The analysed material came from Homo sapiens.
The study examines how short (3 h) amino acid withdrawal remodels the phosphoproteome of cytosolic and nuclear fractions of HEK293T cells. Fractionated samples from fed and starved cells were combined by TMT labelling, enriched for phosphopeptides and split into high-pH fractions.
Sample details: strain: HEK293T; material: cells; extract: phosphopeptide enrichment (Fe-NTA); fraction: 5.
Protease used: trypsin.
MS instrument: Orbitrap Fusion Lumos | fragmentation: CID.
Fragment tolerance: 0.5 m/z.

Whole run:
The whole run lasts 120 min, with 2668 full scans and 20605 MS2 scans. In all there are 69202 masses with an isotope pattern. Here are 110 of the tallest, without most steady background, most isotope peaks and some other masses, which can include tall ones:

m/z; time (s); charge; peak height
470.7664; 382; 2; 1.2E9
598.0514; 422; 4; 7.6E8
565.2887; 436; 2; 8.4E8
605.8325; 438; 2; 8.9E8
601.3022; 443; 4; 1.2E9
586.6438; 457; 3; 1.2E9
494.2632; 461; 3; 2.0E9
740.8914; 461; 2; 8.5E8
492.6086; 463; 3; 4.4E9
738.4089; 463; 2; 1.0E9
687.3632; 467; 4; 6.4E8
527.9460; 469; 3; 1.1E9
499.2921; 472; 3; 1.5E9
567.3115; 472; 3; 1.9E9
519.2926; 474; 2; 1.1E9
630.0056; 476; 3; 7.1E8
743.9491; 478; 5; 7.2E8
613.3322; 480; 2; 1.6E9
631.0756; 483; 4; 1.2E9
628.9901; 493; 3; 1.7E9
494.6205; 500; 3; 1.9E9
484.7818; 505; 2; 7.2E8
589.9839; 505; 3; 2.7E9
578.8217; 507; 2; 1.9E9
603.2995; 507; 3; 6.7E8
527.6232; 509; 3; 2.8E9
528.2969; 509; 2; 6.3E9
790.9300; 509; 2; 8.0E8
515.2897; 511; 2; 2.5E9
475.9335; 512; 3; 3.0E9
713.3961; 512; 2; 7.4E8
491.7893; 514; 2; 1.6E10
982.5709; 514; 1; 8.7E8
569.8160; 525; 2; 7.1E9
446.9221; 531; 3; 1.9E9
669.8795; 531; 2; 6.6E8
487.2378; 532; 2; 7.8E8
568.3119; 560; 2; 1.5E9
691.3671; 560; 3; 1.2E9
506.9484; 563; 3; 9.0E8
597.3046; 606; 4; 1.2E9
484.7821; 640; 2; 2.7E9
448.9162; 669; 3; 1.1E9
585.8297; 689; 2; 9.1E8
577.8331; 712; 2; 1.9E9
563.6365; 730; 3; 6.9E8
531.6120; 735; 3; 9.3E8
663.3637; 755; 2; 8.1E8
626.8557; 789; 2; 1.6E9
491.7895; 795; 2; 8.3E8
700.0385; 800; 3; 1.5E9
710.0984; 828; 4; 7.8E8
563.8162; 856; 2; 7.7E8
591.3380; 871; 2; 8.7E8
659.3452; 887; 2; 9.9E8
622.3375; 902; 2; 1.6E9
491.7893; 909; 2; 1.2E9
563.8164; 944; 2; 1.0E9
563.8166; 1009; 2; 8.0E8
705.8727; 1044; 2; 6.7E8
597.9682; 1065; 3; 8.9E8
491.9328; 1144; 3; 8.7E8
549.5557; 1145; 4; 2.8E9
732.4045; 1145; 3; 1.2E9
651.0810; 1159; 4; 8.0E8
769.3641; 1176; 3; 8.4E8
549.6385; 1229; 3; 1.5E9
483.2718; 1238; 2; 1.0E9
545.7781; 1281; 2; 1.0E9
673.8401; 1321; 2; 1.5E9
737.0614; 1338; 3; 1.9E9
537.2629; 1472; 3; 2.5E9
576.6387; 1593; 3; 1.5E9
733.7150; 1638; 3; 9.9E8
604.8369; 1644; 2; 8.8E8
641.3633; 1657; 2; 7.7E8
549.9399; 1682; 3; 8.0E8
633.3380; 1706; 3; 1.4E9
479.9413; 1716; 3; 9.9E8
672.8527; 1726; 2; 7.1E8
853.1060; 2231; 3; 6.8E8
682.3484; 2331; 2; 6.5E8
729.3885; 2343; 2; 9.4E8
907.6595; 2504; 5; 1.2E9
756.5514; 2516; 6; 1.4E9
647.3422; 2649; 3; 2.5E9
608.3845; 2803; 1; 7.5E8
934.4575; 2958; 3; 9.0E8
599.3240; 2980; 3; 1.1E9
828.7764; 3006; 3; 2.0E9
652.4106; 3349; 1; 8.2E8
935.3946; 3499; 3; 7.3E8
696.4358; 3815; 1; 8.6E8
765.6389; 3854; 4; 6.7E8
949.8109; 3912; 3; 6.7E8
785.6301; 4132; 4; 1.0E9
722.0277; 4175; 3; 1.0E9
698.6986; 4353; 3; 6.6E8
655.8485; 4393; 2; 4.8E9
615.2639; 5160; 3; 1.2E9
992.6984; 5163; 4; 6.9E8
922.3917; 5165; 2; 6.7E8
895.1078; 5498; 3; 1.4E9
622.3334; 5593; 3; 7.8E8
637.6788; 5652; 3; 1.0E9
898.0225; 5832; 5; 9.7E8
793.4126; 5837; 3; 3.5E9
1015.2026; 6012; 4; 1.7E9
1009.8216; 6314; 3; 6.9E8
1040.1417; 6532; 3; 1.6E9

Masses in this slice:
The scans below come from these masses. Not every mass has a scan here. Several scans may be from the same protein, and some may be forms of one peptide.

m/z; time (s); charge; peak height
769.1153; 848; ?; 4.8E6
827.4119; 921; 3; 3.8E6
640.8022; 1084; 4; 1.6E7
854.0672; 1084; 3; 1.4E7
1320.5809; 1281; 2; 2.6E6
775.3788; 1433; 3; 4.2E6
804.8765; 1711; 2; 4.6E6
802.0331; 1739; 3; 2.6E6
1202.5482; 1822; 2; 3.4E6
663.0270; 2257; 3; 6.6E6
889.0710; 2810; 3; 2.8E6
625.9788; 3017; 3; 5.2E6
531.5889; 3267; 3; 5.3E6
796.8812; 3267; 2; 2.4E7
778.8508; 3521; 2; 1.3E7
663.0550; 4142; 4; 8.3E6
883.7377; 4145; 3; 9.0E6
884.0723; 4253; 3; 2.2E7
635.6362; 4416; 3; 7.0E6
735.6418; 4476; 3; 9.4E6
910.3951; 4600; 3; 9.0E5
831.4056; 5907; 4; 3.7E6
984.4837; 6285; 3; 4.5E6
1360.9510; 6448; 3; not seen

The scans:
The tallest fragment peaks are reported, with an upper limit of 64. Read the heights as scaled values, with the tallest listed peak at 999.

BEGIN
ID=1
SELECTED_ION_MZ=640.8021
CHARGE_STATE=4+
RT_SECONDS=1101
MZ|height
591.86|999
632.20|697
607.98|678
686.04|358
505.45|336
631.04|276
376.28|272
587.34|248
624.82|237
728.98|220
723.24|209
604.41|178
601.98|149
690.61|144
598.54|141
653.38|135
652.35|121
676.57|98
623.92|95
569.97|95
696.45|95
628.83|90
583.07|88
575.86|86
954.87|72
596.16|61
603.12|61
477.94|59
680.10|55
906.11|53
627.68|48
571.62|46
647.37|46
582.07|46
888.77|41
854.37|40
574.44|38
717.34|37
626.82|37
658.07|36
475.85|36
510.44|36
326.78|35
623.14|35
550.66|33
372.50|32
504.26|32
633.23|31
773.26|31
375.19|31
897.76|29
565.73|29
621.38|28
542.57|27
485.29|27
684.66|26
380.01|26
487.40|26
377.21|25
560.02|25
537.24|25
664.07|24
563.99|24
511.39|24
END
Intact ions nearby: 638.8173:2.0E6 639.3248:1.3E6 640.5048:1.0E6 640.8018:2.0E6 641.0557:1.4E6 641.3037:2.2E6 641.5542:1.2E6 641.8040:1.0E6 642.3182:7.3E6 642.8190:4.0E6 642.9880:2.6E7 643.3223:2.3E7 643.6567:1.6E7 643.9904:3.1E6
Assignment: (+229.16)-RK(+229.16)PS(+79.97)TSDDS(+79.97)DSNFEK(+229.16)
Certainty: outside chance, 30%
Also possible: (+229.16)-RK(+229.16)PSTS(+79.97)DDS(+79.97)DSNFEK(+229.16) (outside chance, 25%); (+229.16)-RK(+229.16)PS(+79.97)TS(+79.97)DDSDSNFEK(+229.16) (outside chance, 10%); (+229.16)-RK(+229.16)PST(+79.97)SDDS(+79.97)DSNFEK(+229.16) (outside chance, 10%)
Labelled peaks (top candidate): y(1) (376.28) | y(2) (505.45) | y(3) (652.35) | b(6)^2+ (598.54) | b(10)^3+ (569.97) | b(13)^3+ (686.04) | b(12)-H3PO4^2+ (906.11) | y(1) M+1 (377.21)

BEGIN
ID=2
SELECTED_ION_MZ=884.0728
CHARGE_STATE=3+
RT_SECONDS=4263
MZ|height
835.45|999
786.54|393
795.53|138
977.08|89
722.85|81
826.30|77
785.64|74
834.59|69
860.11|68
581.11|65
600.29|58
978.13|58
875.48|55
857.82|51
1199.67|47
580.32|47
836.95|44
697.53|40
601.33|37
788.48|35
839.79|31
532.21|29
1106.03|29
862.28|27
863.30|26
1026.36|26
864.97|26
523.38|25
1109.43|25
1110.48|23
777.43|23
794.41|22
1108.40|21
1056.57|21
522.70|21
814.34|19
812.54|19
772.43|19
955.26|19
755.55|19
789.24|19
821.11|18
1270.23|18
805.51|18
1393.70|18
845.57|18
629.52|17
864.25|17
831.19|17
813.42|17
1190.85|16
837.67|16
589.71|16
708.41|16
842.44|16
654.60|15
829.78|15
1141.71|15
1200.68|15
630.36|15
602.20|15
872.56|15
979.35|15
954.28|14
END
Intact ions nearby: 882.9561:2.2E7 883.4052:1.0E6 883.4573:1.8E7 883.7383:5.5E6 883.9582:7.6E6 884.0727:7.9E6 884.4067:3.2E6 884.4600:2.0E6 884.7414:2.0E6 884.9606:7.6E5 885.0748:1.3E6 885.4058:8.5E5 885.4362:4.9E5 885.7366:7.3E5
Assignment: (+229.16)-S(+79.97)K(+229.16)GESDDFHMDFDSAVAPR as its M+1 isotope
Certainty: uncertain, 40%
Also possible: (+229.16)-SK(+229.16)GES(+79.97)DDFHMDFDSAVAPR as its M+1 isotope (outside chance, 35%)
Labelled peaks (top candidate): y(6) (600.29) | y(8) (862.28) | y(10) (1108.40) | b(10)^2+ (836.95) | b(6)-H3PO4^2+ (522.70) | b(7)-H3PO4^2+ (580.32) | b(9)-H3PO4^2+ (722.85)

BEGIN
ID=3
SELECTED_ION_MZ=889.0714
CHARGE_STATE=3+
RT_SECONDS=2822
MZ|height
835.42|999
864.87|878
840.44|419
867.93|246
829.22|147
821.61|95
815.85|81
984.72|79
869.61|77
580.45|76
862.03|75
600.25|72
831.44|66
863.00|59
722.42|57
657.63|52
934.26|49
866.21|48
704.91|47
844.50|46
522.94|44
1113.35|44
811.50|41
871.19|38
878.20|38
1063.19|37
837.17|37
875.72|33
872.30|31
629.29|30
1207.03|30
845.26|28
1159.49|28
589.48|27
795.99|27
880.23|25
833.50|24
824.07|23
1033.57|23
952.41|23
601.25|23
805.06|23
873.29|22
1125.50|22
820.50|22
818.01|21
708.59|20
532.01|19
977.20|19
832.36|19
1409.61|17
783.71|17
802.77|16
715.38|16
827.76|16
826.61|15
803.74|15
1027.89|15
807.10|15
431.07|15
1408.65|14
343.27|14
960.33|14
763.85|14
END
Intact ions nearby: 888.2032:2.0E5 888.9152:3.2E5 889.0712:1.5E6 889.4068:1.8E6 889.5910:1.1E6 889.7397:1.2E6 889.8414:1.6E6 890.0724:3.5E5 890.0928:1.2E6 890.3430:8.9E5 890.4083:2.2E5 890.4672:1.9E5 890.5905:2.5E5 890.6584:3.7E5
Assignment: (+229.16)-S(+79.97)K(+229.16)GESDDFHM(+15.99)DFDSAVAPR
Certainty: favoured, 65%
Also possible: (+229.16)-SK(+229.16)GES(+79.97)DDFHM(+15.99)DFDSAVAPR (outside chance, 35%)
Labelled peaks (top candidate): y(6) (600.25) | y(12) (1408.65) | y(12)^2+ (704.91) | b(7)^2+ (629.29) | b(13)^2+ (1033.57) | b(6)-NH3 (1125.50) | b(6)-H3PO4^2+ (522.94) | b(7)-H3PO4 (1159.49) | b(7)-H3PO4^2+ (580.45) | b(9)-H3PO4^2+ (722.42) | b(10)-H3PO4^2+ (795.99) | b(13)-H3PO4^2+ (984.72) | y(6) M+1 (601.25)

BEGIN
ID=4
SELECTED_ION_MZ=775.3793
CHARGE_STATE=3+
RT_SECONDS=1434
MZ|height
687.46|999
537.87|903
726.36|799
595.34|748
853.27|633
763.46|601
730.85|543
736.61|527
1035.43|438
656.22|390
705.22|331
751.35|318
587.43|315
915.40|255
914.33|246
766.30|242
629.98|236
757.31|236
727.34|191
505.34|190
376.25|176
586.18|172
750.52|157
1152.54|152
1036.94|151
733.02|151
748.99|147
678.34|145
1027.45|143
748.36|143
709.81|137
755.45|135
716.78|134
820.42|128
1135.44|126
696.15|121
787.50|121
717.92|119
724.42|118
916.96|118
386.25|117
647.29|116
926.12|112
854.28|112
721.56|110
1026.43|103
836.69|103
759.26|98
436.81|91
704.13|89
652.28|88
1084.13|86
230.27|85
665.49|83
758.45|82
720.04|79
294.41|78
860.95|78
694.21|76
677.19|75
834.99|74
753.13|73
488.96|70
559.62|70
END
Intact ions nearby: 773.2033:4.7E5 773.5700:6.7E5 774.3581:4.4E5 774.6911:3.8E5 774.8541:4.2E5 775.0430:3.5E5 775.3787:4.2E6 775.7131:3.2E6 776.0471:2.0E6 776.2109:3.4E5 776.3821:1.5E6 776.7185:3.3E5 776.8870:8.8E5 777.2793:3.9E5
Assignment: (+229.16)-K(+229.16)PSTSDDS(+79.97)DSNFEK(+229.16)
Certainty: probable, 95%
Also possible: (+229.16)-K(+229.16)PSTSDDSDS(+79.97)NFEK(+229.16) (outside chance, 5%)
Labelled peaks (top candidate): y(1) (376.25) | y(2) (505.34) | y(3) (652.28) | y(4) (766.30) | y(5) (853.27) | y(7) (1135.44) | b(1) (587.43) | b(1)^2+ (294.41) | b(3)^2+ (386.25) | b(4)^2+ (436.81) | b(6)^2+ (537.87) | b(7)^2+ (595.34) | b(9)^2+ (736.61) | y(4)-H2O (748.36) | y(8)-H3PO4 (1152.54) | y(13)-H3PO4^2+ (820.42) | b(8)-H3PO4^2+ (629.98) | b(9)-H3PO4^2+ (687.46) | b(10)-H3PO4^2+ (730.85) | b(13)-H3PO4^2+ (926.12) | y(5) M+1 (854.28)

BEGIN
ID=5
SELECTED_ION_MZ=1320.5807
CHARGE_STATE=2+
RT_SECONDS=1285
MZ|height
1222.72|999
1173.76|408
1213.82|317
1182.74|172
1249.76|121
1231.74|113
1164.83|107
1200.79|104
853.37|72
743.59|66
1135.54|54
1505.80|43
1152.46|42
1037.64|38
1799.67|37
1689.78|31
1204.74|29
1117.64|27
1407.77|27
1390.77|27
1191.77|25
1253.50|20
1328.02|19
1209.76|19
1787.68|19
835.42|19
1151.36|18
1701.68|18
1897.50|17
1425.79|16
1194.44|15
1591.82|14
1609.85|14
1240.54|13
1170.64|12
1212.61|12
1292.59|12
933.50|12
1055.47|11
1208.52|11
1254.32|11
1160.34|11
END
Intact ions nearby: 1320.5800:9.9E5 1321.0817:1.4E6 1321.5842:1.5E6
Assignment: (+229.16)-RK(+229.16)PS(+79.97)TS(+79.97)DDS(+79.97)DSNFEK(+229.16)
Certainty: outside chance, 30%
Also possible: (+229.16)-RK(+229.16)PS(+79.97)T(+79.97)SDDS(+79.97)DSNFEK(+229.16) (outside chance, 20%); (+229.16)-RK(+229.16)PST(+79.97)S(+79.97)DDS(+79.97)DSNFEK(+229.16) (outside chance, 10%); (+229.16)-RK(+229.16)PS(+79.97)TS(+79.97)DDSDS(+79.97)NFEK(+229.16) (outside chance, 10%)
Labelled peaks (top candidate): y(5) (853.37) | y(7) (1135.54) | b(2) (743.59) | b(7) (1390.77) | b(8) (1505.80) | y(7)-H3PO4 (1037.64) | y(7)-H2O (1117.64) | y(8)-H3PO4 (1152.46) | y(13)-H3PO4 (1799.67) | b(7)-H3PO4 (1292.59) | b(8)-H3PO4 (1407.77) | b(10)-H3PO4 (1689.78)

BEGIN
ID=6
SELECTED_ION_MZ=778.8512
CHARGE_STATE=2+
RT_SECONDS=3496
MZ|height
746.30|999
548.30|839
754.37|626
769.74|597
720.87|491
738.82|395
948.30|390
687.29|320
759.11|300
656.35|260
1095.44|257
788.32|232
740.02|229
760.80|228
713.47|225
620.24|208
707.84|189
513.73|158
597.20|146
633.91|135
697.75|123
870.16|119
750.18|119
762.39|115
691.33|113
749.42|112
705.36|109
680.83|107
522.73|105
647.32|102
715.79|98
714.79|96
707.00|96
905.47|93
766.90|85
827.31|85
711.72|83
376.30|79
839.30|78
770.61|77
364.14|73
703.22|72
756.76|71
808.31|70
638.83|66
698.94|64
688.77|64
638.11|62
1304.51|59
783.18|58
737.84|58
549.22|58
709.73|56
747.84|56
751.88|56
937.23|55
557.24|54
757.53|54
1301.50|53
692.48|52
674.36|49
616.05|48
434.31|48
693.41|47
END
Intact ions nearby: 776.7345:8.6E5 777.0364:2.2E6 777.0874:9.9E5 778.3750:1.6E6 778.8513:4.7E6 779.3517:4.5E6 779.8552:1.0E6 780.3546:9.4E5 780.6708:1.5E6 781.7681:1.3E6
Assignment: (+229.16)-GFGEYSRS(+79.97)PTF
Certainty: favoured, 70%
Labelled peaks: y(3) (364.14) | y(5) (687.29) | y(7) (937.23) | b(2) (434.31) | b(4) (620.24) | b(5) (783.18) | b(6) (870.16) | y(7)-H3PO4 (839.30) | b(8)-H3PO4 (1095.44) | b(8)-H3PO4^2+ (548.30) | b(10)-H3PO4^2+ (647.32) | b(7)^2+ or y(9)-H3PO4^2+ (513.73) | b(8)^2+ or b(9)-H3PO4^2+ (597.20) | precursor-H2O^2+ (769.74)

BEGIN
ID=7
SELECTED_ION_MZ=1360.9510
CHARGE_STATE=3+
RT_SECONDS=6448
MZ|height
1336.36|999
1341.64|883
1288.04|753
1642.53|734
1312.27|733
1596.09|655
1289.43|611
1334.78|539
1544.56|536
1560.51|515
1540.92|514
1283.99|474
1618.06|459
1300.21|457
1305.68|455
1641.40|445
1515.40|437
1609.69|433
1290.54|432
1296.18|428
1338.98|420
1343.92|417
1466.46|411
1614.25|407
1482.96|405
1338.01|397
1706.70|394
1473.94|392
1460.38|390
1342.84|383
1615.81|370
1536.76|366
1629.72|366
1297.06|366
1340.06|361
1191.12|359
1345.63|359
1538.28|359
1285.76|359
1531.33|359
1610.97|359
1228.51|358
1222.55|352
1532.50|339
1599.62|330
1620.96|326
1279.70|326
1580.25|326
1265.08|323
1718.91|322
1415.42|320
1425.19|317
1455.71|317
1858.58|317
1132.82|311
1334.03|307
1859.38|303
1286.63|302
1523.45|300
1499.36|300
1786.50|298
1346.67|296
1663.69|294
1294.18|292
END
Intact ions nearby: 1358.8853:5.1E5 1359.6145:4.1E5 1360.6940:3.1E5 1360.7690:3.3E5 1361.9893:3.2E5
Assignment: none found

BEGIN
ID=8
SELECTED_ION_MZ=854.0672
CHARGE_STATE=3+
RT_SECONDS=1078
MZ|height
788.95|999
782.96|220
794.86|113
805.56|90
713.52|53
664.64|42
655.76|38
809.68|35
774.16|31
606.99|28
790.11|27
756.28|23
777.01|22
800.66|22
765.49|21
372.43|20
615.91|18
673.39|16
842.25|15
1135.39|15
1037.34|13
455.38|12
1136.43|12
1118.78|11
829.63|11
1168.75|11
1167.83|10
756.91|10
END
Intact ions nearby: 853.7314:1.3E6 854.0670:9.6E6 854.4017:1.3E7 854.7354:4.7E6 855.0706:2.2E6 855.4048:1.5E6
Assignment: (+229.16)-RK(+229.16)PS(+79.97)TSDDSDS(+79.97)NFEK(+229.16)
Certainty: uncertain, 60%
Also possible: (+229.16)-RK(+229.16)PSTS(+79.97)DDSDS(+79.97)NFEK(+229.16) (outside chance, 10%); (+229.16)-RK(+229.16)PS(+79.97)TSDDS(+79.97)DSNFEK(+229.16) (outside chance, 5%); (+229.16)-RK(+229.16)PST(+79.97)SDDSDS(+79.97)NFEK(+229.16) (outside chance, 5%)
Labelled peaks (top candidate): b(7)^2+ (655.76) | b(8)^2+ (713.52) | b(7)-H3PO4^2+ (606.99) | b(8)-H3PO4^2+ (664.64) | b(10)-H3PO4^2+ (765.49) | b(10)-H2O^2+ (805.56)

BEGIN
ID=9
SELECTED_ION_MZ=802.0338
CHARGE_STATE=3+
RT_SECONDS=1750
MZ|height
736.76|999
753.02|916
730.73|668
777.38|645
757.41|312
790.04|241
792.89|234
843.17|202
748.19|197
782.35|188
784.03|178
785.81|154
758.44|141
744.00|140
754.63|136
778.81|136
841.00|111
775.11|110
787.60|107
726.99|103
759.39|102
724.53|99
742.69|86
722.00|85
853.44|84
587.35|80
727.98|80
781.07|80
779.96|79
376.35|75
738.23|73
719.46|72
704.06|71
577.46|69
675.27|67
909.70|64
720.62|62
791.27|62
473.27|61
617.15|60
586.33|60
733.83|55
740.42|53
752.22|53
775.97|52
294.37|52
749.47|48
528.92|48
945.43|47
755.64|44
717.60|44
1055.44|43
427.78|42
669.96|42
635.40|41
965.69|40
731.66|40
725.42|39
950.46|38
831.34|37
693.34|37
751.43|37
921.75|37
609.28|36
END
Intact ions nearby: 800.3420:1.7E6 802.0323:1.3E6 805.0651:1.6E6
Assignment: (+229.16)-K(+229.16)PS(+79.97)TSDDS(+79.97)DSNFEK(+229.16)
Certainty: uncertain, 45%
Also possible: (+229.16)-K(+229.16)PST(+79.97)SDDS(+79.97)DSNFEK(+229.16) (outside chance, 20%); (+229.16)-K(+229.16)PSTS(+79.97)DDS(+79.97)DSNFEK(+229.16) (outside chance, 20%)
Labelled peaks (top candidate): y(1) (376.35) | y(5) (853.44) | y(10)^2+ (726.99) | y(11)^2+ (777.38) | b(1) (587.35) | b(6)-H3PO4^2+ (528.92) | b(7)-H3PO4^2+ (586.33) | b(8)-H3PO4^2+ (669.96)

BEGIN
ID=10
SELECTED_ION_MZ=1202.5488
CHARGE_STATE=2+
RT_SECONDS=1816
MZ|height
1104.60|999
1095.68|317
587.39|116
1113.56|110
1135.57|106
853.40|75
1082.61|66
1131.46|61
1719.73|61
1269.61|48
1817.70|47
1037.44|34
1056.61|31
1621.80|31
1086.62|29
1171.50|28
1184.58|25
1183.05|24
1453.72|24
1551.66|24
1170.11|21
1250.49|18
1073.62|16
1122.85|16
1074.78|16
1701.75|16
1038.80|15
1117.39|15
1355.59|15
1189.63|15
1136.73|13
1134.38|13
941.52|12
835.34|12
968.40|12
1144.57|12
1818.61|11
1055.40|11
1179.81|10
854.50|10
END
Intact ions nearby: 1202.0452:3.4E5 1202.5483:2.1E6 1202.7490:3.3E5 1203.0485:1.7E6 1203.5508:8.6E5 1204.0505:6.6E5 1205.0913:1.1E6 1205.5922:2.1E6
Assignment: (+229.16)-K(+229.16)PS(+79.97)TSDDS(+79.97)DSNFEK(+229.16)
Certainty: uncertain, 45%
Also possible: (+229.16)-K(+229.16)PSTS(+79.97)DDS(+79.97)DSNFEK(+229.16) (outside chance, 25%); (+229.16)-K(+229.16)PST(+79.97)SDDS(+79.97)DSNFEK(+229.16) (outside chance, 25%)
Labelled peaks (top candidate): y(5) (853.40) | y(7) (1135.57) | y(13) (1817.70) | b(1) (587.39) | b(7) (1269.61) | b(9) (1551.66) | y(7)-H3PO4 (1037.44) | y(13)-H3PO4 (1719.73) | b(4)-H3PO4 (854.50) | b(5)-H3PO4 (941.52) | b(6)-H3PO4 (1056.61) | b(7)-H3PO4 (1171.50) | b(9)-H3PO4 (1453.72) | b(10)-NH3 (1621.80) | y(7) M+1 (1136.73) | y(13) M+1 (1818.61)

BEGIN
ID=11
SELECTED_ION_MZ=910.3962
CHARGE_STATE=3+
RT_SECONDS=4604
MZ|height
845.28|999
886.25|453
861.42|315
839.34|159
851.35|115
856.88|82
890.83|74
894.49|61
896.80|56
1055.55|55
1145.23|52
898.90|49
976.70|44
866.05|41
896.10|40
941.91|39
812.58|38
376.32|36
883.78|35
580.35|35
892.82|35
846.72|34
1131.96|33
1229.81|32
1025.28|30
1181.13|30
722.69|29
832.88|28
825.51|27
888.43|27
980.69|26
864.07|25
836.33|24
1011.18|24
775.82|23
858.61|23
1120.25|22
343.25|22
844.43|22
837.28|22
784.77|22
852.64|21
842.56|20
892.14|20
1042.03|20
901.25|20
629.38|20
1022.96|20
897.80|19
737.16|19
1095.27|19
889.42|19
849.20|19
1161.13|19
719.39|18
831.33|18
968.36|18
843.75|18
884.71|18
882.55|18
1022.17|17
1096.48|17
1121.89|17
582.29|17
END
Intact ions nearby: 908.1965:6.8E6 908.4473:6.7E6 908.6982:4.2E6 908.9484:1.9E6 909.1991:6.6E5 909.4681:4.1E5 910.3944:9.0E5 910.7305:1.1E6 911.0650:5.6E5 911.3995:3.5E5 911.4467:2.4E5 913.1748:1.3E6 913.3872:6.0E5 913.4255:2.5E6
Assignment: (+229.16)-S(+79.97)K(+229.16)GESDDFHMDFDS(+79.97)AVAPR
Certainty: uncertain, 60%
Also possible: (+229.16)-SK(+229.16)GES(+79.97)DDFHMDFDS(+79.97)AVAPR (outside chance, 35%)
Labelled peaks (top candidate): y(3) (343.25) | y(14)^2+ (851.35) | b(11)^2+ (894.49) | y(6)-H3PO4 (582.29) | y(8)-H3PO4 (844.43) | b(4)-H3PO4 (842.56) | b(7)-H3PO4^2+ (580.35) | b(9)-H3PO4^2+ (722.69) | b(11)-H3PO4^2+ (845.28) | b(13)-H3PO4^2+ (976.70) | b(16)-H3PO4^2+ (1145.23) | y(15)-H2O^2+ or b(11)-NH3^2+ (886.25)

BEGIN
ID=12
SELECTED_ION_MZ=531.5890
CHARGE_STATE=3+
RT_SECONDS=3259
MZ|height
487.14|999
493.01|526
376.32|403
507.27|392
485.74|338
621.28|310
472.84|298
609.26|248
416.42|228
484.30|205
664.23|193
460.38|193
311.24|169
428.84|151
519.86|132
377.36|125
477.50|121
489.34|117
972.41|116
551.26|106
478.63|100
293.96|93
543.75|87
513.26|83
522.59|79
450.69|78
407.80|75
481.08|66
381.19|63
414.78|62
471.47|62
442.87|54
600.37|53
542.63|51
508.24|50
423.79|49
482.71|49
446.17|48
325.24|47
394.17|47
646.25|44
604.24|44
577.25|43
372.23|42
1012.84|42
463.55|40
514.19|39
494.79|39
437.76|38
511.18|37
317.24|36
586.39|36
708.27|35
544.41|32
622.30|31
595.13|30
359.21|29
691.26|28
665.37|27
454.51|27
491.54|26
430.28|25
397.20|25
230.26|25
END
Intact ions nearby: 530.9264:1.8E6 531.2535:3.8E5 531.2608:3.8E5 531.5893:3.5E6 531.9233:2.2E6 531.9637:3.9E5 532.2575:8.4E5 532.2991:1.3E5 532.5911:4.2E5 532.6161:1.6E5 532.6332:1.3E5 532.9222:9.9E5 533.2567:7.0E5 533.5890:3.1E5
Assignment: (+229.16)-S(+79.97)PTS(+79.97)PLNMK(+229.16)
Certainty: probable, 85%
Also possible: (+229.16)-SPT(+79.97)S(+79.97)PLNMK(+229.16) (outside chance, 10%)
Labelled peaks (top candidate): y(1) (376.32) | y(2) (507.27) | y(3) (621.28) | y(3)^2+ (311.24) | y(5)^2+ (416.42) | b(1) (397.20) | b(3) (595.13) | b(5)^2+ (430.28) | b(6) (972.41) | b(6)^2+ (487.14) | b(7)^2+ (543.75) | b(8)^2+ (609.26) | y(2)-H2O (489.34) | b(3)-H2O (577.25) | b(4)-H3PO4 (664.23) | b(5)-H3PO4^2+ (381.19) | b(6)-H3PO4^2+ (437.76) | b(7)-H3PO4^2+ (494.79) | y(1) M+1 (377.36) | y(2) M+1 (508.24) | y(3) M+1 (622.30) | b(4)-H3PO4 M+1 (665.37)

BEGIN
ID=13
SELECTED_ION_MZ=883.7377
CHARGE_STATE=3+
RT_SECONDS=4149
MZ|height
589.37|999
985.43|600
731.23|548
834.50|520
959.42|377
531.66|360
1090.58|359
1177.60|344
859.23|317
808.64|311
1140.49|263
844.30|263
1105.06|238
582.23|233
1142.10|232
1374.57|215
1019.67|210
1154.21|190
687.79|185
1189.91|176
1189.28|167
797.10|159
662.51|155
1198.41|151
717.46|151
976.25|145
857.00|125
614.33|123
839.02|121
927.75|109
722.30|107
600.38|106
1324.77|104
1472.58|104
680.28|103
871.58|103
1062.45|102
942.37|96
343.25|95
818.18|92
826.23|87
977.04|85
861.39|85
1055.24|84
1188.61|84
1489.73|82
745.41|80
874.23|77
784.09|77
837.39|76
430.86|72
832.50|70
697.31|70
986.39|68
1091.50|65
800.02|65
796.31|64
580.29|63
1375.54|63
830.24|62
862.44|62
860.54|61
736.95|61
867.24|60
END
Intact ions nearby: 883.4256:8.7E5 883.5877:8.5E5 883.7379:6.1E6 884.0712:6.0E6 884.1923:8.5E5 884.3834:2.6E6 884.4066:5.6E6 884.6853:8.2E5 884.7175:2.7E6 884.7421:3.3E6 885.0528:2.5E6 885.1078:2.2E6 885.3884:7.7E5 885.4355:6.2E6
Assignment: (+229.16)-SK(+229.16)GESDDFHMDFDS(+79.97)AVAPR
Certainty: secure, 99%
Labelled peaks: y(3) (343.25) | y(6) (680.28) | y(8) (942.37) | y(10) (1188.61) | y(12) (1472.58) | b(4) (860.54) | b(4)^2+ (430.86) | b(6) (1062.45) | b(7) (1177.60) | b(7)^2+ (589.37) | b(8) (1324.77) | b(10)^2+ (797.10) | b(12)^2+ (927.75) | b(13)^2+ (985.43) | b(16)^2+ (1154.21) | b(17)^2+ (1189.91) | y(6)-H3PO4 (582.23) | y(7)-H3PO4 (697.31) | y(8)-H3PO4 (844.30) | y(11)-H3PO4^2+ (614.33) | y(12)-H3PO4 (1374.57) | y(12)-H3PO4^2+ (687.79) | y(13)-H3PO4 (1489.73) | y(13)-H3PO4^2+ (745.41) | b(9)-H2O^2+ (722.30) | b(17)-H3PO4^2+ (1140.49) | a(4) (832.50) | b(10)^3+ or b(6)^2+ (531.66) | b(9)^2+ or b(3) (731.23) | y(9)-H3PO4 or y(16)^2+ (959.42) | y(12)-H3PO4 M+1 (1375.54)

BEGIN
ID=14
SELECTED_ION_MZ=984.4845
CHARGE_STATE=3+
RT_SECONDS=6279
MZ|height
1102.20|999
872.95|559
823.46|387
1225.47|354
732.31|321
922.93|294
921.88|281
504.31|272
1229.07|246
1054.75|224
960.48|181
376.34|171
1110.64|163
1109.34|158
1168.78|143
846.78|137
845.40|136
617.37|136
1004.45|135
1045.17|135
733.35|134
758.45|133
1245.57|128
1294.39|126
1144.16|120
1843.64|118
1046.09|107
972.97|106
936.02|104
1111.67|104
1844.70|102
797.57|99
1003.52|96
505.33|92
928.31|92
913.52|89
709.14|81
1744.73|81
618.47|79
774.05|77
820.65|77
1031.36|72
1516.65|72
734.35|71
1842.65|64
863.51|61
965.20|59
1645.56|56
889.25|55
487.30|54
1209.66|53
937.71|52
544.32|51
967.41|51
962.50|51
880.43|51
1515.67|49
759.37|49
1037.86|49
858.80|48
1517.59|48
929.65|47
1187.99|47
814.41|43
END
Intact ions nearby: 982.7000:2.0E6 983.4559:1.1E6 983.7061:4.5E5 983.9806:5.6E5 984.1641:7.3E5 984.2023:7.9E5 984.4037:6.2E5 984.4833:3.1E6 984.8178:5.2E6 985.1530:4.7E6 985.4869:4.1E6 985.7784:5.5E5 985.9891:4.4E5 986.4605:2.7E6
Assignment: (+229.16)-NSITDS(+79.97)QMDDVEVVYTIDIQK(+229.16)
Certainty: uncertain, 50%
Also possible: (+229.16)-NSIT(+79.97)DSQMDDVEVVYTIDIQK(+229.16) (outside chance, 25%); (+229.16)-NS(+79.97)ITDSQMDDVEVVYTIDIQK(+229.16) (outside chance, 15%)
Labelled peaks (top candidate): y(1) (376.34) | y(2) (504.31) | y(3) (617.37) | y(4) (732.31) | y(5) (845.40) | y(7) (1109.34) | b(3) (544.32) | b(11) (1515.67) | b(11)^2+ (758.45) | b(14) (1842.65) | b(14)^2+ (921.88) | b(15)^2+ (1003.52) | b(17)^2+ (1110.64) | y(2)-NH3 (487.30) | b(12)-H3PO4^2+ (774.05) | b(13)-H3PO4 (1645.56) | b(13)-H2O^2+ (863.51) | b(14)-H3PO4 (1744.73) | b(16)-H2O^2+ (1045.17) | b(10)^2+ or b(11)-H3PO4^2+ (709.14) | y(2) M+1 (505.33) | y(4) M+1 (733.35)

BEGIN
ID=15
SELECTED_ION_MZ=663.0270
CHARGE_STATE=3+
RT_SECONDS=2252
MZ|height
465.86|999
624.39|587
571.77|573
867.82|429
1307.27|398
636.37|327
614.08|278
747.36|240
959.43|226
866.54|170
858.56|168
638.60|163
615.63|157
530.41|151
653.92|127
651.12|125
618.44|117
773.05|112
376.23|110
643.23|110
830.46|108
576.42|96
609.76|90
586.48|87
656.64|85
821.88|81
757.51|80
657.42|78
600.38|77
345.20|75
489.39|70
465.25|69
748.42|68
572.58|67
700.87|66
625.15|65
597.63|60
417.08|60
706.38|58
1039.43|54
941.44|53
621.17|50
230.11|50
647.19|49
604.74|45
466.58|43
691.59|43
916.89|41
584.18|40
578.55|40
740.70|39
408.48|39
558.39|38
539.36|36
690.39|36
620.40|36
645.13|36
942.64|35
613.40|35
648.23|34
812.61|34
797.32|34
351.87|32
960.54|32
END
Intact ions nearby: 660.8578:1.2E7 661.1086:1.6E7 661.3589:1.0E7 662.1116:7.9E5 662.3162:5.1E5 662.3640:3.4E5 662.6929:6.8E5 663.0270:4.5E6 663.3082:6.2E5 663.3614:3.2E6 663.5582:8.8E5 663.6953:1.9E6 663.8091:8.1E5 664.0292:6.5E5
Assignment: (+229.16)-DK(+229.16)LDET(+79.97)GNSLK(+229.16)
Certainty: secure, 99%
Labelled peaks: y(1) (376.23) | y(2) (489.39) | y(3) (576.42) | y(4) (690.39) | y(5) (747.36) | y(9)^2+ (643.23) | y(10)^2+ (821.88) | b(1) (345.20) | b(2)^2+ (351.87) | b(3)^2+ (408.48) | b(4)^2+ (465.86) | b(5)^2+ (530.41) | b(8)^2+ (706.38) | y(3)-H2O (558.39) | y(6)-H3PO4 (830.46) | y(7)-H3PO4 (959.43) | y(7)-H2O (1039.43) | y(10)-H3PO4^2+ (773.05) | b(6)-H3PO4^2+ (571.77) | b(7)-H3PO4^2+ (600.38) | b(9)-H3PO4^2+ (700.87) | b(10)-H3PO4^2+ (757.51) | y(5) M+1 (748.42) | y(7)-H3PO4 M+1 (960.54)

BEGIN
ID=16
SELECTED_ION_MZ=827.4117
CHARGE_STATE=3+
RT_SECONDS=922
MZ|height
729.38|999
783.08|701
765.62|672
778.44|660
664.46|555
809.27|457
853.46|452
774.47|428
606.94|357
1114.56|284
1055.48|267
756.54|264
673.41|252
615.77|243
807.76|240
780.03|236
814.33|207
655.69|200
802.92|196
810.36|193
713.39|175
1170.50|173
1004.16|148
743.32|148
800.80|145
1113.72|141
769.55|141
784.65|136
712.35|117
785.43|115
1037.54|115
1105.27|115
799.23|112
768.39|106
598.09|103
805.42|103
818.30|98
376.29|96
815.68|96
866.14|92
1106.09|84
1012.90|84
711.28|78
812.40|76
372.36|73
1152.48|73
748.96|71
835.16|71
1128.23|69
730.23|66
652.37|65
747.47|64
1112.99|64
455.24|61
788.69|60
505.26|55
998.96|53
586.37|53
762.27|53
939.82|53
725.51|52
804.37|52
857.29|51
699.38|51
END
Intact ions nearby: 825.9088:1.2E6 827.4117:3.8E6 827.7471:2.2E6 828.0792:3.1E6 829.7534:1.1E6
Compared with scan 4, the neutral mass is about 156.10 Da heavier. Recurring here: that scan's y(1), y(2), y(3) and y(5). Moved by the same mass, divided by the ion's charge: scan 4's b(1) to 743.32 (b(2) here), b(1)^2+ to 372.36 (b(2)^2+ here), b(9)^2+ to 814.33 (b(10)^2+ here).
Assignment: (+229.16)-RK(+229.16)PS(+79.97)TSDDSDSNFEK(+229.16)
Certainty: favoured, 65%
Also possible: (+229.16)-RK(+229.16)PSTS(+79.97)DDSDSNFEK(+229.16) (outside chance, 25%); (+229.16)-RK(+229.16)PST(+79.97)SDDSDSNFEK(+229.16) (outside chance, 10%)
Labelled peaks (top candidate): y(1) (376.29) | y(2) (505.26) | y(3) (652.37) | y(5) (853.46) | y(7) (1055.48) | y(8) (1170.50) | b(2) (743.32) | b(2)^2+ (372.36) | b(7)^2+ (655.69) | b(8)^2+ (713.39) | b(10)^2+ (814.33) | y(8)-H2O (1152.48) | y(14)-H3PO4^2+ (998.96) | b(2)-H2O (725.51) | b(4)-H3PO4^2+ (455.24) | b(7)-H3PO4^2+ (606.94) | b(8)-H3PO4^2+ (664.46) | b(10)-H3PO4^2+ (765.62) | b(10)-H2O^2+ (805.42) | b(11)-H3PO4^2+ (809.27) | b(12)-H3PO4^2+ (866.14) | b(13)-H3PO4^2+ (939.82) | b(14)-H3PO4^2+ (1004.16)

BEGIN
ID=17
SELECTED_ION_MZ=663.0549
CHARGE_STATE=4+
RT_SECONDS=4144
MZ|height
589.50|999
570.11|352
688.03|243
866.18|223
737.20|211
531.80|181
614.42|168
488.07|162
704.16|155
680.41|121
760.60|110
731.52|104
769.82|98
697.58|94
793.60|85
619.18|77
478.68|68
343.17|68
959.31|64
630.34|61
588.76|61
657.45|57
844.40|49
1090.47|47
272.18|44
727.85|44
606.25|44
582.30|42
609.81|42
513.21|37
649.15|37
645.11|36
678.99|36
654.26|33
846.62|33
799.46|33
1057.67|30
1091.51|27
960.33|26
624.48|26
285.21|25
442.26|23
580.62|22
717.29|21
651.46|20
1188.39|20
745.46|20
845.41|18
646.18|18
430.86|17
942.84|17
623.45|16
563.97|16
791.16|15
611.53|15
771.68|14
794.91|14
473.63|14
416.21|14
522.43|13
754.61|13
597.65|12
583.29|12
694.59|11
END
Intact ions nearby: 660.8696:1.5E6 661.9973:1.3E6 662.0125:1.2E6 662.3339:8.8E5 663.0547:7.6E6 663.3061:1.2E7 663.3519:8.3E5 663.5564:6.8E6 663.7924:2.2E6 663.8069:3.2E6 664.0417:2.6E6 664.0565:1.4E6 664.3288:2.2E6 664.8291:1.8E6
The same neutral mass as scan 13, in a different charge state and at about the same time. The peaks in common include that scan's b(7)^2+, y(3) and y(6).
Assignment: (+229.16)-SK(+229.16)GESDDFHMDFDS(+79.97)AVAPR
Certainty: secure, 99%
Labelled peaks: y(2) (272.18) | y(3) (343.17) | y(4) (442.26) | y(5) (513.21) | y(6) (680.41) | b(7)^2+ (589.50) | b(9)^3+ (488.07) | b(11)^3+ (570.11) | b(16)^3+ (769.82) | b(17)^3+ (793.60) | y(6)-H3PO4 (582.30) | y(7)-H3PO4 (697.58) | y(8)-H3PO4 (844.40) | y(10)-H3PO4 (1090.47) | y(11)-H3PO4^2+ (614.42) | y(12)-H3PO4^2+ (688.03) | y(12)-H2O^2+ (727.85) | y(15)-H3PO4^2+ (846.62) | b(15)-H3PO4^3+ (704.16) | b(6)^2+ or b(10)^3+ (531.80) | b(3) or b(9)^2+ (731.52) | y(12)^2+ or b(16)-H3PO4^3+ (737.20) | y(6)-H3PO4 M+1 (583.29) | y(8)-H3PO4 M+1 (845.41) | y(10)-H3PO4 M+1 (1091.51)

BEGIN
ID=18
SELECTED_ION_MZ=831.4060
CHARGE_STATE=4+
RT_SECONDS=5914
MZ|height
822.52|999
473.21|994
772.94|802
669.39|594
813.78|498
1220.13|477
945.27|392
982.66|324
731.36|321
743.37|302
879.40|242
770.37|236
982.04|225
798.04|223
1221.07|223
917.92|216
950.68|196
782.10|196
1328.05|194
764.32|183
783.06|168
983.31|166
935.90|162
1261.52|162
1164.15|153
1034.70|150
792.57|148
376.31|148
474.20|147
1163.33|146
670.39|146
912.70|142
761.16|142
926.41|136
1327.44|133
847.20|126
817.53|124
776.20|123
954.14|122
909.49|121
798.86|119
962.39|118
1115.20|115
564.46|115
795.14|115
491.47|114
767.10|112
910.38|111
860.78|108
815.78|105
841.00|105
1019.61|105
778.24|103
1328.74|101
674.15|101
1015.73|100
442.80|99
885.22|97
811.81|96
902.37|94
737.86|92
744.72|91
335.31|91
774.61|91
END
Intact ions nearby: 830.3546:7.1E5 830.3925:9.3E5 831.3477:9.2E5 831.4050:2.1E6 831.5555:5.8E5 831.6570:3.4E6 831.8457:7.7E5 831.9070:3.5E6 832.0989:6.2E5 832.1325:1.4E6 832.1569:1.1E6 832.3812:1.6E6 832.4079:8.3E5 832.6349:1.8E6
Assignment: (+229.16)-GSVPLSSS(+79.97)PPATHFPDET(+79.97)EITNPVPK(+229.16)
Certainty: uncertain, 50%
Also possible: (+229.16)-GSVPLSS(+79.97)SPPATHFPDET(+79.97)EITNPVPK(+229.16) (outside chance, 15%); (+229.16)-GSVPLSS(+79.97)S(+79.97)PPATHFPDETEITNPVPK(+229.16) (outside chance, 10%); (+229.16)-GSVPLSSS(+79.97)PPAT(+79.97)HFPDETEITNPVPK(+229.16) (outside chance, 5%)
Labelled peaks (top candidate): y(1) (376.31) | y(4) (669.39) | y(4)^2+ (335.31) | y(6)^2+ (442.80) | b(6) (770.37) | b(13)^2+ (764.32) | b(19)^2+ (1163.33) | b(20)^2+ (1220.13) | b(8)-H3PO4 (926.41) | y(2) or b(3) (473.21) | a(11) or b(21)-H2O^2+ (1261.52) | b(22)^2+ or b(23)-H3PO4^2+ (1327.44) | y(4) M+1 (670.39)

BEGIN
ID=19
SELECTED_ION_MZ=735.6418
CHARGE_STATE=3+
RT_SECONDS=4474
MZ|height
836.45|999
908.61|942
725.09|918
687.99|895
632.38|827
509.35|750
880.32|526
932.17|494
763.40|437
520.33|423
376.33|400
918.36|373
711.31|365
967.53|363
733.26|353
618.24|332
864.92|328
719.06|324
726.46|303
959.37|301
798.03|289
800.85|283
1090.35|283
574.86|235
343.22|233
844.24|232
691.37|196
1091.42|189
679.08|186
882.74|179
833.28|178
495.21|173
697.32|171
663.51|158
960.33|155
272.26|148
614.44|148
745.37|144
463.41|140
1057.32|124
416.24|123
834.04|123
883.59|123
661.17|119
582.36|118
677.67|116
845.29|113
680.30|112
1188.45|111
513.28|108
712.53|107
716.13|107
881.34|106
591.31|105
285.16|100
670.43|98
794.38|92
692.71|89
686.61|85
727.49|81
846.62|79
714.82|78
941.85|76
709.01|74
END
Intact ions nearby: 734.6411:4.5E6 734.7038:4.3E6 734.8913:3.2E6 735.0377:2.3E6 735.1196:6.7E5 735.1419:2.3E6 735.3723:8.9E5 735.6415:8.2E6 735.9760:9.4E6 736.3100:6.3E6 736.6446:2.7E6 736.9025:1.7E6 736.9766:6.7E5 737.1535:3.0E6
Relative to scan 17, the neutral mass is about 444.29 Da lighter. Recurring here: scan 17's y(2), y(3) and y(5).
Assignment: (+229.16)-GESDDFHMDFDS(+79.97)AVAPR
Certainty: secure, 99%
Labelled peaks: y(2) (272.26) | y(3) (343.22) | y(5) (513.28) | y(9) (1057.32) | y(10) (1188.45) | y(11)^2+ (663.51) | y(13)^2+ (794.38) | b(2) (416.24) | b(4) (618.24) | b(5) (733.26) | b(6) (880.32) | b(7)^2+ (509.35) | b(8)^2+ (574.86) | b(9)^2+ (632.38) | b(11)^2+ (763.40) | b(14)^2+ (932.17) | b(15)^2+ (967.53) | y(5)-H2O (495.21) | y(6)-H3PO4 (582.36) | y(7)-H3PO4 (697.32) | y(11)-H3PO4^2+ (614.44) | y(12)-H3PO4^2+ (687.99) | y(13)-H3PO4^2+ (745.37) | b(12)-H3PO4^2+ (798.03) | b(13)-H3PO4^2+ (833.28) | b(15)-H3PO4^2+ (918.36) | b(14)-H3PO4^2+ or b(13)^2+ (882.74) | b(6) M+1 (881.34)

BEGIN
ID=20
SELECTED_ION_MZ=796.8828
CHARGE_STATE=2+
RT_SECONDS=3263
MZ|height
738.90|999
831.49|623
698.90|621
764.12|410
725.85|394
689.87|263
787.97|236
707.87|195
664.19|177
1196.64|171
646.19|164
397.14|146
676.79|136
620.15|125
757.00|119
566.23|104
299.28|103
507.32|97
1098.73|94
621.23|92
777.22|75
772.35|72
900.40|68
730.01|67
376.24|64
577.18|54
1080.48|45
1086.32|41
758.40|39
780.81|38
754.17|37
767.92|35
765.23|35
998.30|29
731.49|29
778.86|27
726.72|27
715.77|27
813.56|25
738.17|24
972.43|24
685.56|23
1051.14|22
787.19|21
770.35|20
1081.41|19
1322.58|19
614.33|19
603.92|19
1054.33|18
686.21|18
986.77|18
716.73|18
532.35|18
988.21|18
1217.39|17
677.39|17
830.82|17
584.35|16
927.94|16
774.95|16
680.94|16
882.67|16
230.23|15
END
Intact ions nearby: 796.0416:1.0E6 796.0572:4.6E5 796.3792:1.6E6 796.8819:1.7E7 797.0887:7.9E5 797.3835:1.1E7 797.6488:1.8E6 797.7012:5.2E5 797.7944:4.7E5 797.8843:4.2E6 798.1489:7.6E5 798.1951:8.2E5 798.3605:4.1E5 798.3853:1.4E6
The same neutral mass as scan 12, in a different charge state and at about the same time. The peaks in common include that scan's b(1), b(6), y(1) and y(2).
Assignment: (+229.16)-S(+79.97)PTS(+79.97)PLNMK(+229.16)
Certainty: probable, 95%
Labelled peaks: y(1) (376.24) | y(2) (507.32) | y(5) (831.49) | y(8) (1196.64) | b(1) (397.14) | b(6) (972.43) | b(7) (1086.32) | y(5)-H2O (813.56) | y(6)-H3PO4 (900.40) | y(8)-H3PO4 (1098.73) | b(3)-H2O (577.18) | b(4)-H3PO4 (664.19) | precursor-H2O^2+ (787.97)

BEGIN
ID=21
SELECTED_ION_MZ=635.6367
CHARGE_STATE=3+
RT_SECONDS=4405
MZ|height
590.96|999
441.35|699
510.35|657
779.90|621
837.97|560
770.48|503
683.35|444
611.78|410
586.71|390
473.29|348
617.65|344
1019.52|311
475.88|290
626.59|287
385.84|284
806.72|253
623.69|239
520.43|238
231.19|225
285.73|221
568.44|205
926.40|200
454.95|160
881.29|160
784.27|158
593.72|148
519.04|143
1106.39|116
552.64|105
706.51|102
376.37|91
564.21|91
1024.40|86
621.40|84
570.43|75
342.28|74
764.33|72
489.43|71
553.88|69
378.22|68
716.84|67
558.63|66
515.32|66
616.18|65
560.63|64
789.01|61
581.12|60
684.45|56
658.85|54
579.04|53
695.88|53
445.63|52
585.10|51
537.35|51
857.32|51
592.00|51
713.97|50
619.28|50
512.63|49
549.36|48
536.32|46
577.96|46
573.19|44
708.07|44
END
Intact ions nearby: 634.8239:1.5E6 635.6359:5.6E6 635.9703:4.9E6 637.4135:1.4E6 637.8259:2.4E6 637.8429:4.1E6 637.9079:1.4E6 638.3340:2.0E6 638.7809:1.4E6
Assignment: (+229.16)-GSVPLSSS(+79.97)PPATHFPD
Certainty: probable, 95%
Also possible: (+229.16)-GSVPLSS(+79.97)SPPATHFPD (outside chance, 5%)
Labelled peaks (top candidate): y(2) (231.19) | y(3) (378.22) | y(4) (515.32) | y(5) (616.18) | y(7) (784.27) | y(8) (881.29) | y(8)^2+ (441.35) | y(10)^2+ (568.44) | y(11)^2+ (611.78) | y(13)^2+ (716.84) | b(3) (473.29) | b(4) (570.43) | b(4)^2+ (285.73) | b(5) (683.35) | b(6) (770.48) | b(6)^2+ (385.84) | b(7) (857.32) | b(8) (1024.40) | b(12)^2+ (695.88) | b(13)^2+ (764.33) | b(14)^2+ (837.97) | y(9)-H3PO4^2+ (475.88) | y(12)-H3PO4^2+ (619.28) | b(8)-H3PO4 (926.40) | b(14)-H3PO4^2+ (789.01) | b(5) M+1 (684.45)

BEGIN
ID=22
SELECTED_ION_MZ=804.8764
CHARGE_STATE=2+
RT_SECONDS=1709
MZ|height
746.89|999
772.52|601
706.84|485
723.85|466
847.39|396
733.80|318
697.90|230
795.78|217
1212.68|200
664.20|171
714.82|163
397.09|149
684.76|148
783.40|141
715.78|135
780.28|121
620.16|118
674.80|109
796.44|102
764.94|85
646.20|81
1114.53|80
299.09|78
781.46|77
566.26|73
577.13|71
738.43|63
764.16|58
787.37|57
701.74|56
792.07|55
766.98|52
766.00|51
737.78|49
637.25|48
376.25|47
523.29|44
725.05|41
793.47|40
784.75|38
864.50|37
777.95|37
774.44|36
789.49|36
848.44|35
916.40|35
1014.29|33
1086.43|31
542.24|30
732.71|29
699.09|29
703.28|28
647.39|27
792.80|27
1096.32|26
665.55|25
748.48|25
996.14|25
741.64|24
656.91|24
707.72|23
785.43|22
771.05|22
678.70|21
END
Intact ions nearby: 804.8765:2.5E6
Relative to scan 20, the neutral mass is about 15.99 Da heavier. Recurring here: scan 20's b(1), b(7) and y(1). Shifted by that mass: scan 20's y(2) to 523.29, y(5) to 847.39, y(8) to 1212.68.
Assignment: (+229.16)-S(+79.97)PTS(+79.97)PLNM(+15.99)K(+229.16)
Certainty: probable, 85%
Also possible: (+229.16)-S(+79.97)PT(+79.97)SPLNM(+15.99)K(+229.16) (outside chance, 10%)
Labelled peaks (top candidate): y(1) (376.25) | y(2) (523.29) | y(3) (637.25) | y(5) (847.39) | y(6) (1014.29) | y(8) (1212.68) | b(1) (397.09) | b(7) (1086.43) | y(3)-NH3 (620.16) | y(6)-H3PO4 (916.40) | y(8)-H3PO4 (1114.53) | b(3)-H2O (577.13) | b(4)-H3PO4 (664.20) | precursor-H2O^2+ (795.78) | y(5) M+1 (848.44)

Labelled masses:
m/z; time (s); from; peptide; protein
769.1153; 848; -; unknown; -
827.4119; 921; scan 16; (+229.16)-RK(+229.16)PS(+79.97)TSDDSDSNFEK(+229.16) (site uncertain); TOP2A
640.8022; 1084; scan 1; (+229.16)-RK(+229.16)PS(+79.97)TSDDS(+79.97)DSNFEK(+229.16) (only a guess); TOP2A, if the peptide is right
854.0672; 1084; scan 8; (+229.16)-RK(+229.16)PS(+79.97)TSDDSDS(+79.97)NFEK(+229.16) (site uncertain); TOP2A
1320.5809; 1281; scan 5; (+229.16)-RK(+229.16)PS(+79.97)TS(+79.97)DDS(+79.97)DSNFEK(+229.16) (only a guess); TOP2A, if the peptide is right
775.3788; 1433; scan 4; (+229.16)-K(+229.16)PSTSDDS(+79.97)DSNFEK(+229.16) (site uncertain); TOP2A
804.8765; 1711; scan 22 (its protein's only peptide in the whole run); (+229.16)-S(+79.97)PTS(+79.97)PLNM(+15.99)K(+229.16) (site uncertain); SMARCA1 (rests on one peptide)
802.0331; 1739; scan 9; (+229.16)-K(+229.16)PS(+79.97)TSDDS(+79.97)DSNFEK(+229.16) (site uncertain); TOP2A
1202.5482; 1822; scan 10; (+229.16)-K(+229.16)PS(+79.97)TSDDS(+79.97)DSNFEK(+229.16) (site uncertain); TOP2A
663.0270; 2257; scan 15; (+229.16)-DK(+229.16)LDET(+79.97)GNSLK(+229.16); TOP2A
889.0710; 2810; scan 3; (+229.16)-S(+79.97)K(+229.16)GESDDFHM(+15.99)DFDSAVAPR (site uncertain); TOP2A
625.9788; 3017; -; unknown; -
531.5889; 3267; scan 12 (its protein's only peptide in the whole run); (+229.16)-S(+79.97)PTS(+79.97)PLNMK(+229.16) (site uncertain); SMARCA1 (rests on one peptide)
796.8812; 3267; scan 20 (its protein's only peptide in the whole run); (+229.16)-S(+79.97)PTS(+79.97)PLNMK(+229.16); SMARCA1 (rests on one peptide)
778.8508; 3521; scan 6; (+229.16)-GFGEYSRS(+79.97)PTF (uncertain); ABRAXAS1, if the peptide is right
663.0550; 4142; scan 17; (+229.16)-SK(+229.16)GESDDFHMDFDS(+79.97)AVAPR; TOP2A
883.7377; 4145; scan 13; (+229.16)-SK(+229.16)GESDDFHMDFDS(+79.97)AVAPR; TOP2A
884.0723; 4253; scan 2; (+229.16)-S(+79.97)K(+229.16)GESDDFHMDFDSAVAPR as its M+1 isotope (only a guess); TOP2A, if the peptide is right
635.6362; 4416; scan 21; (+229.16)-GSVPLSSS(+79.97)PPATHFPD (site uncertain); TOP2A
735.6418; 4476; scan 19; (+229.16)-GESDDFHMDFDS(+79.97)AVAPR; TOP2A
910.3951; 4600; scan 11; (+229.16)-S(+79.97)K(+229.16)GESDDFHMDFDS(+79.97)AVAPR (site uncertain); TOP2A
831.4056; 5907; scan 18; (+229.16)-GSVPLSSS(+79.97)PPATHFPDET(+79.97)EITNPVPK(+229.16) (uncertain); TOP2A, if the peptide is right
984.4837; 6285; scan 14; (+229.16)-NSITDS(+79.97)QMDDVEVVYTIDIQK(+229.16) (site uncertain); ABRAXAS1
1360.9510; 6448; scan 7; unknown; -

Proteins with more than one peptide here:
- Scans 3, 4, 8, 9, 10, 11, 13, 15, 16, 17, 19 and 21: 6 peptides of DNA topoisomerase 2-alpha (TOP2A, P11388). These scans cover residues 277-287, 1386-1401, 1466-1480 and 1491-1509 of its 1531 residues. Scans 1, 2, 5 and 18 may belong here too.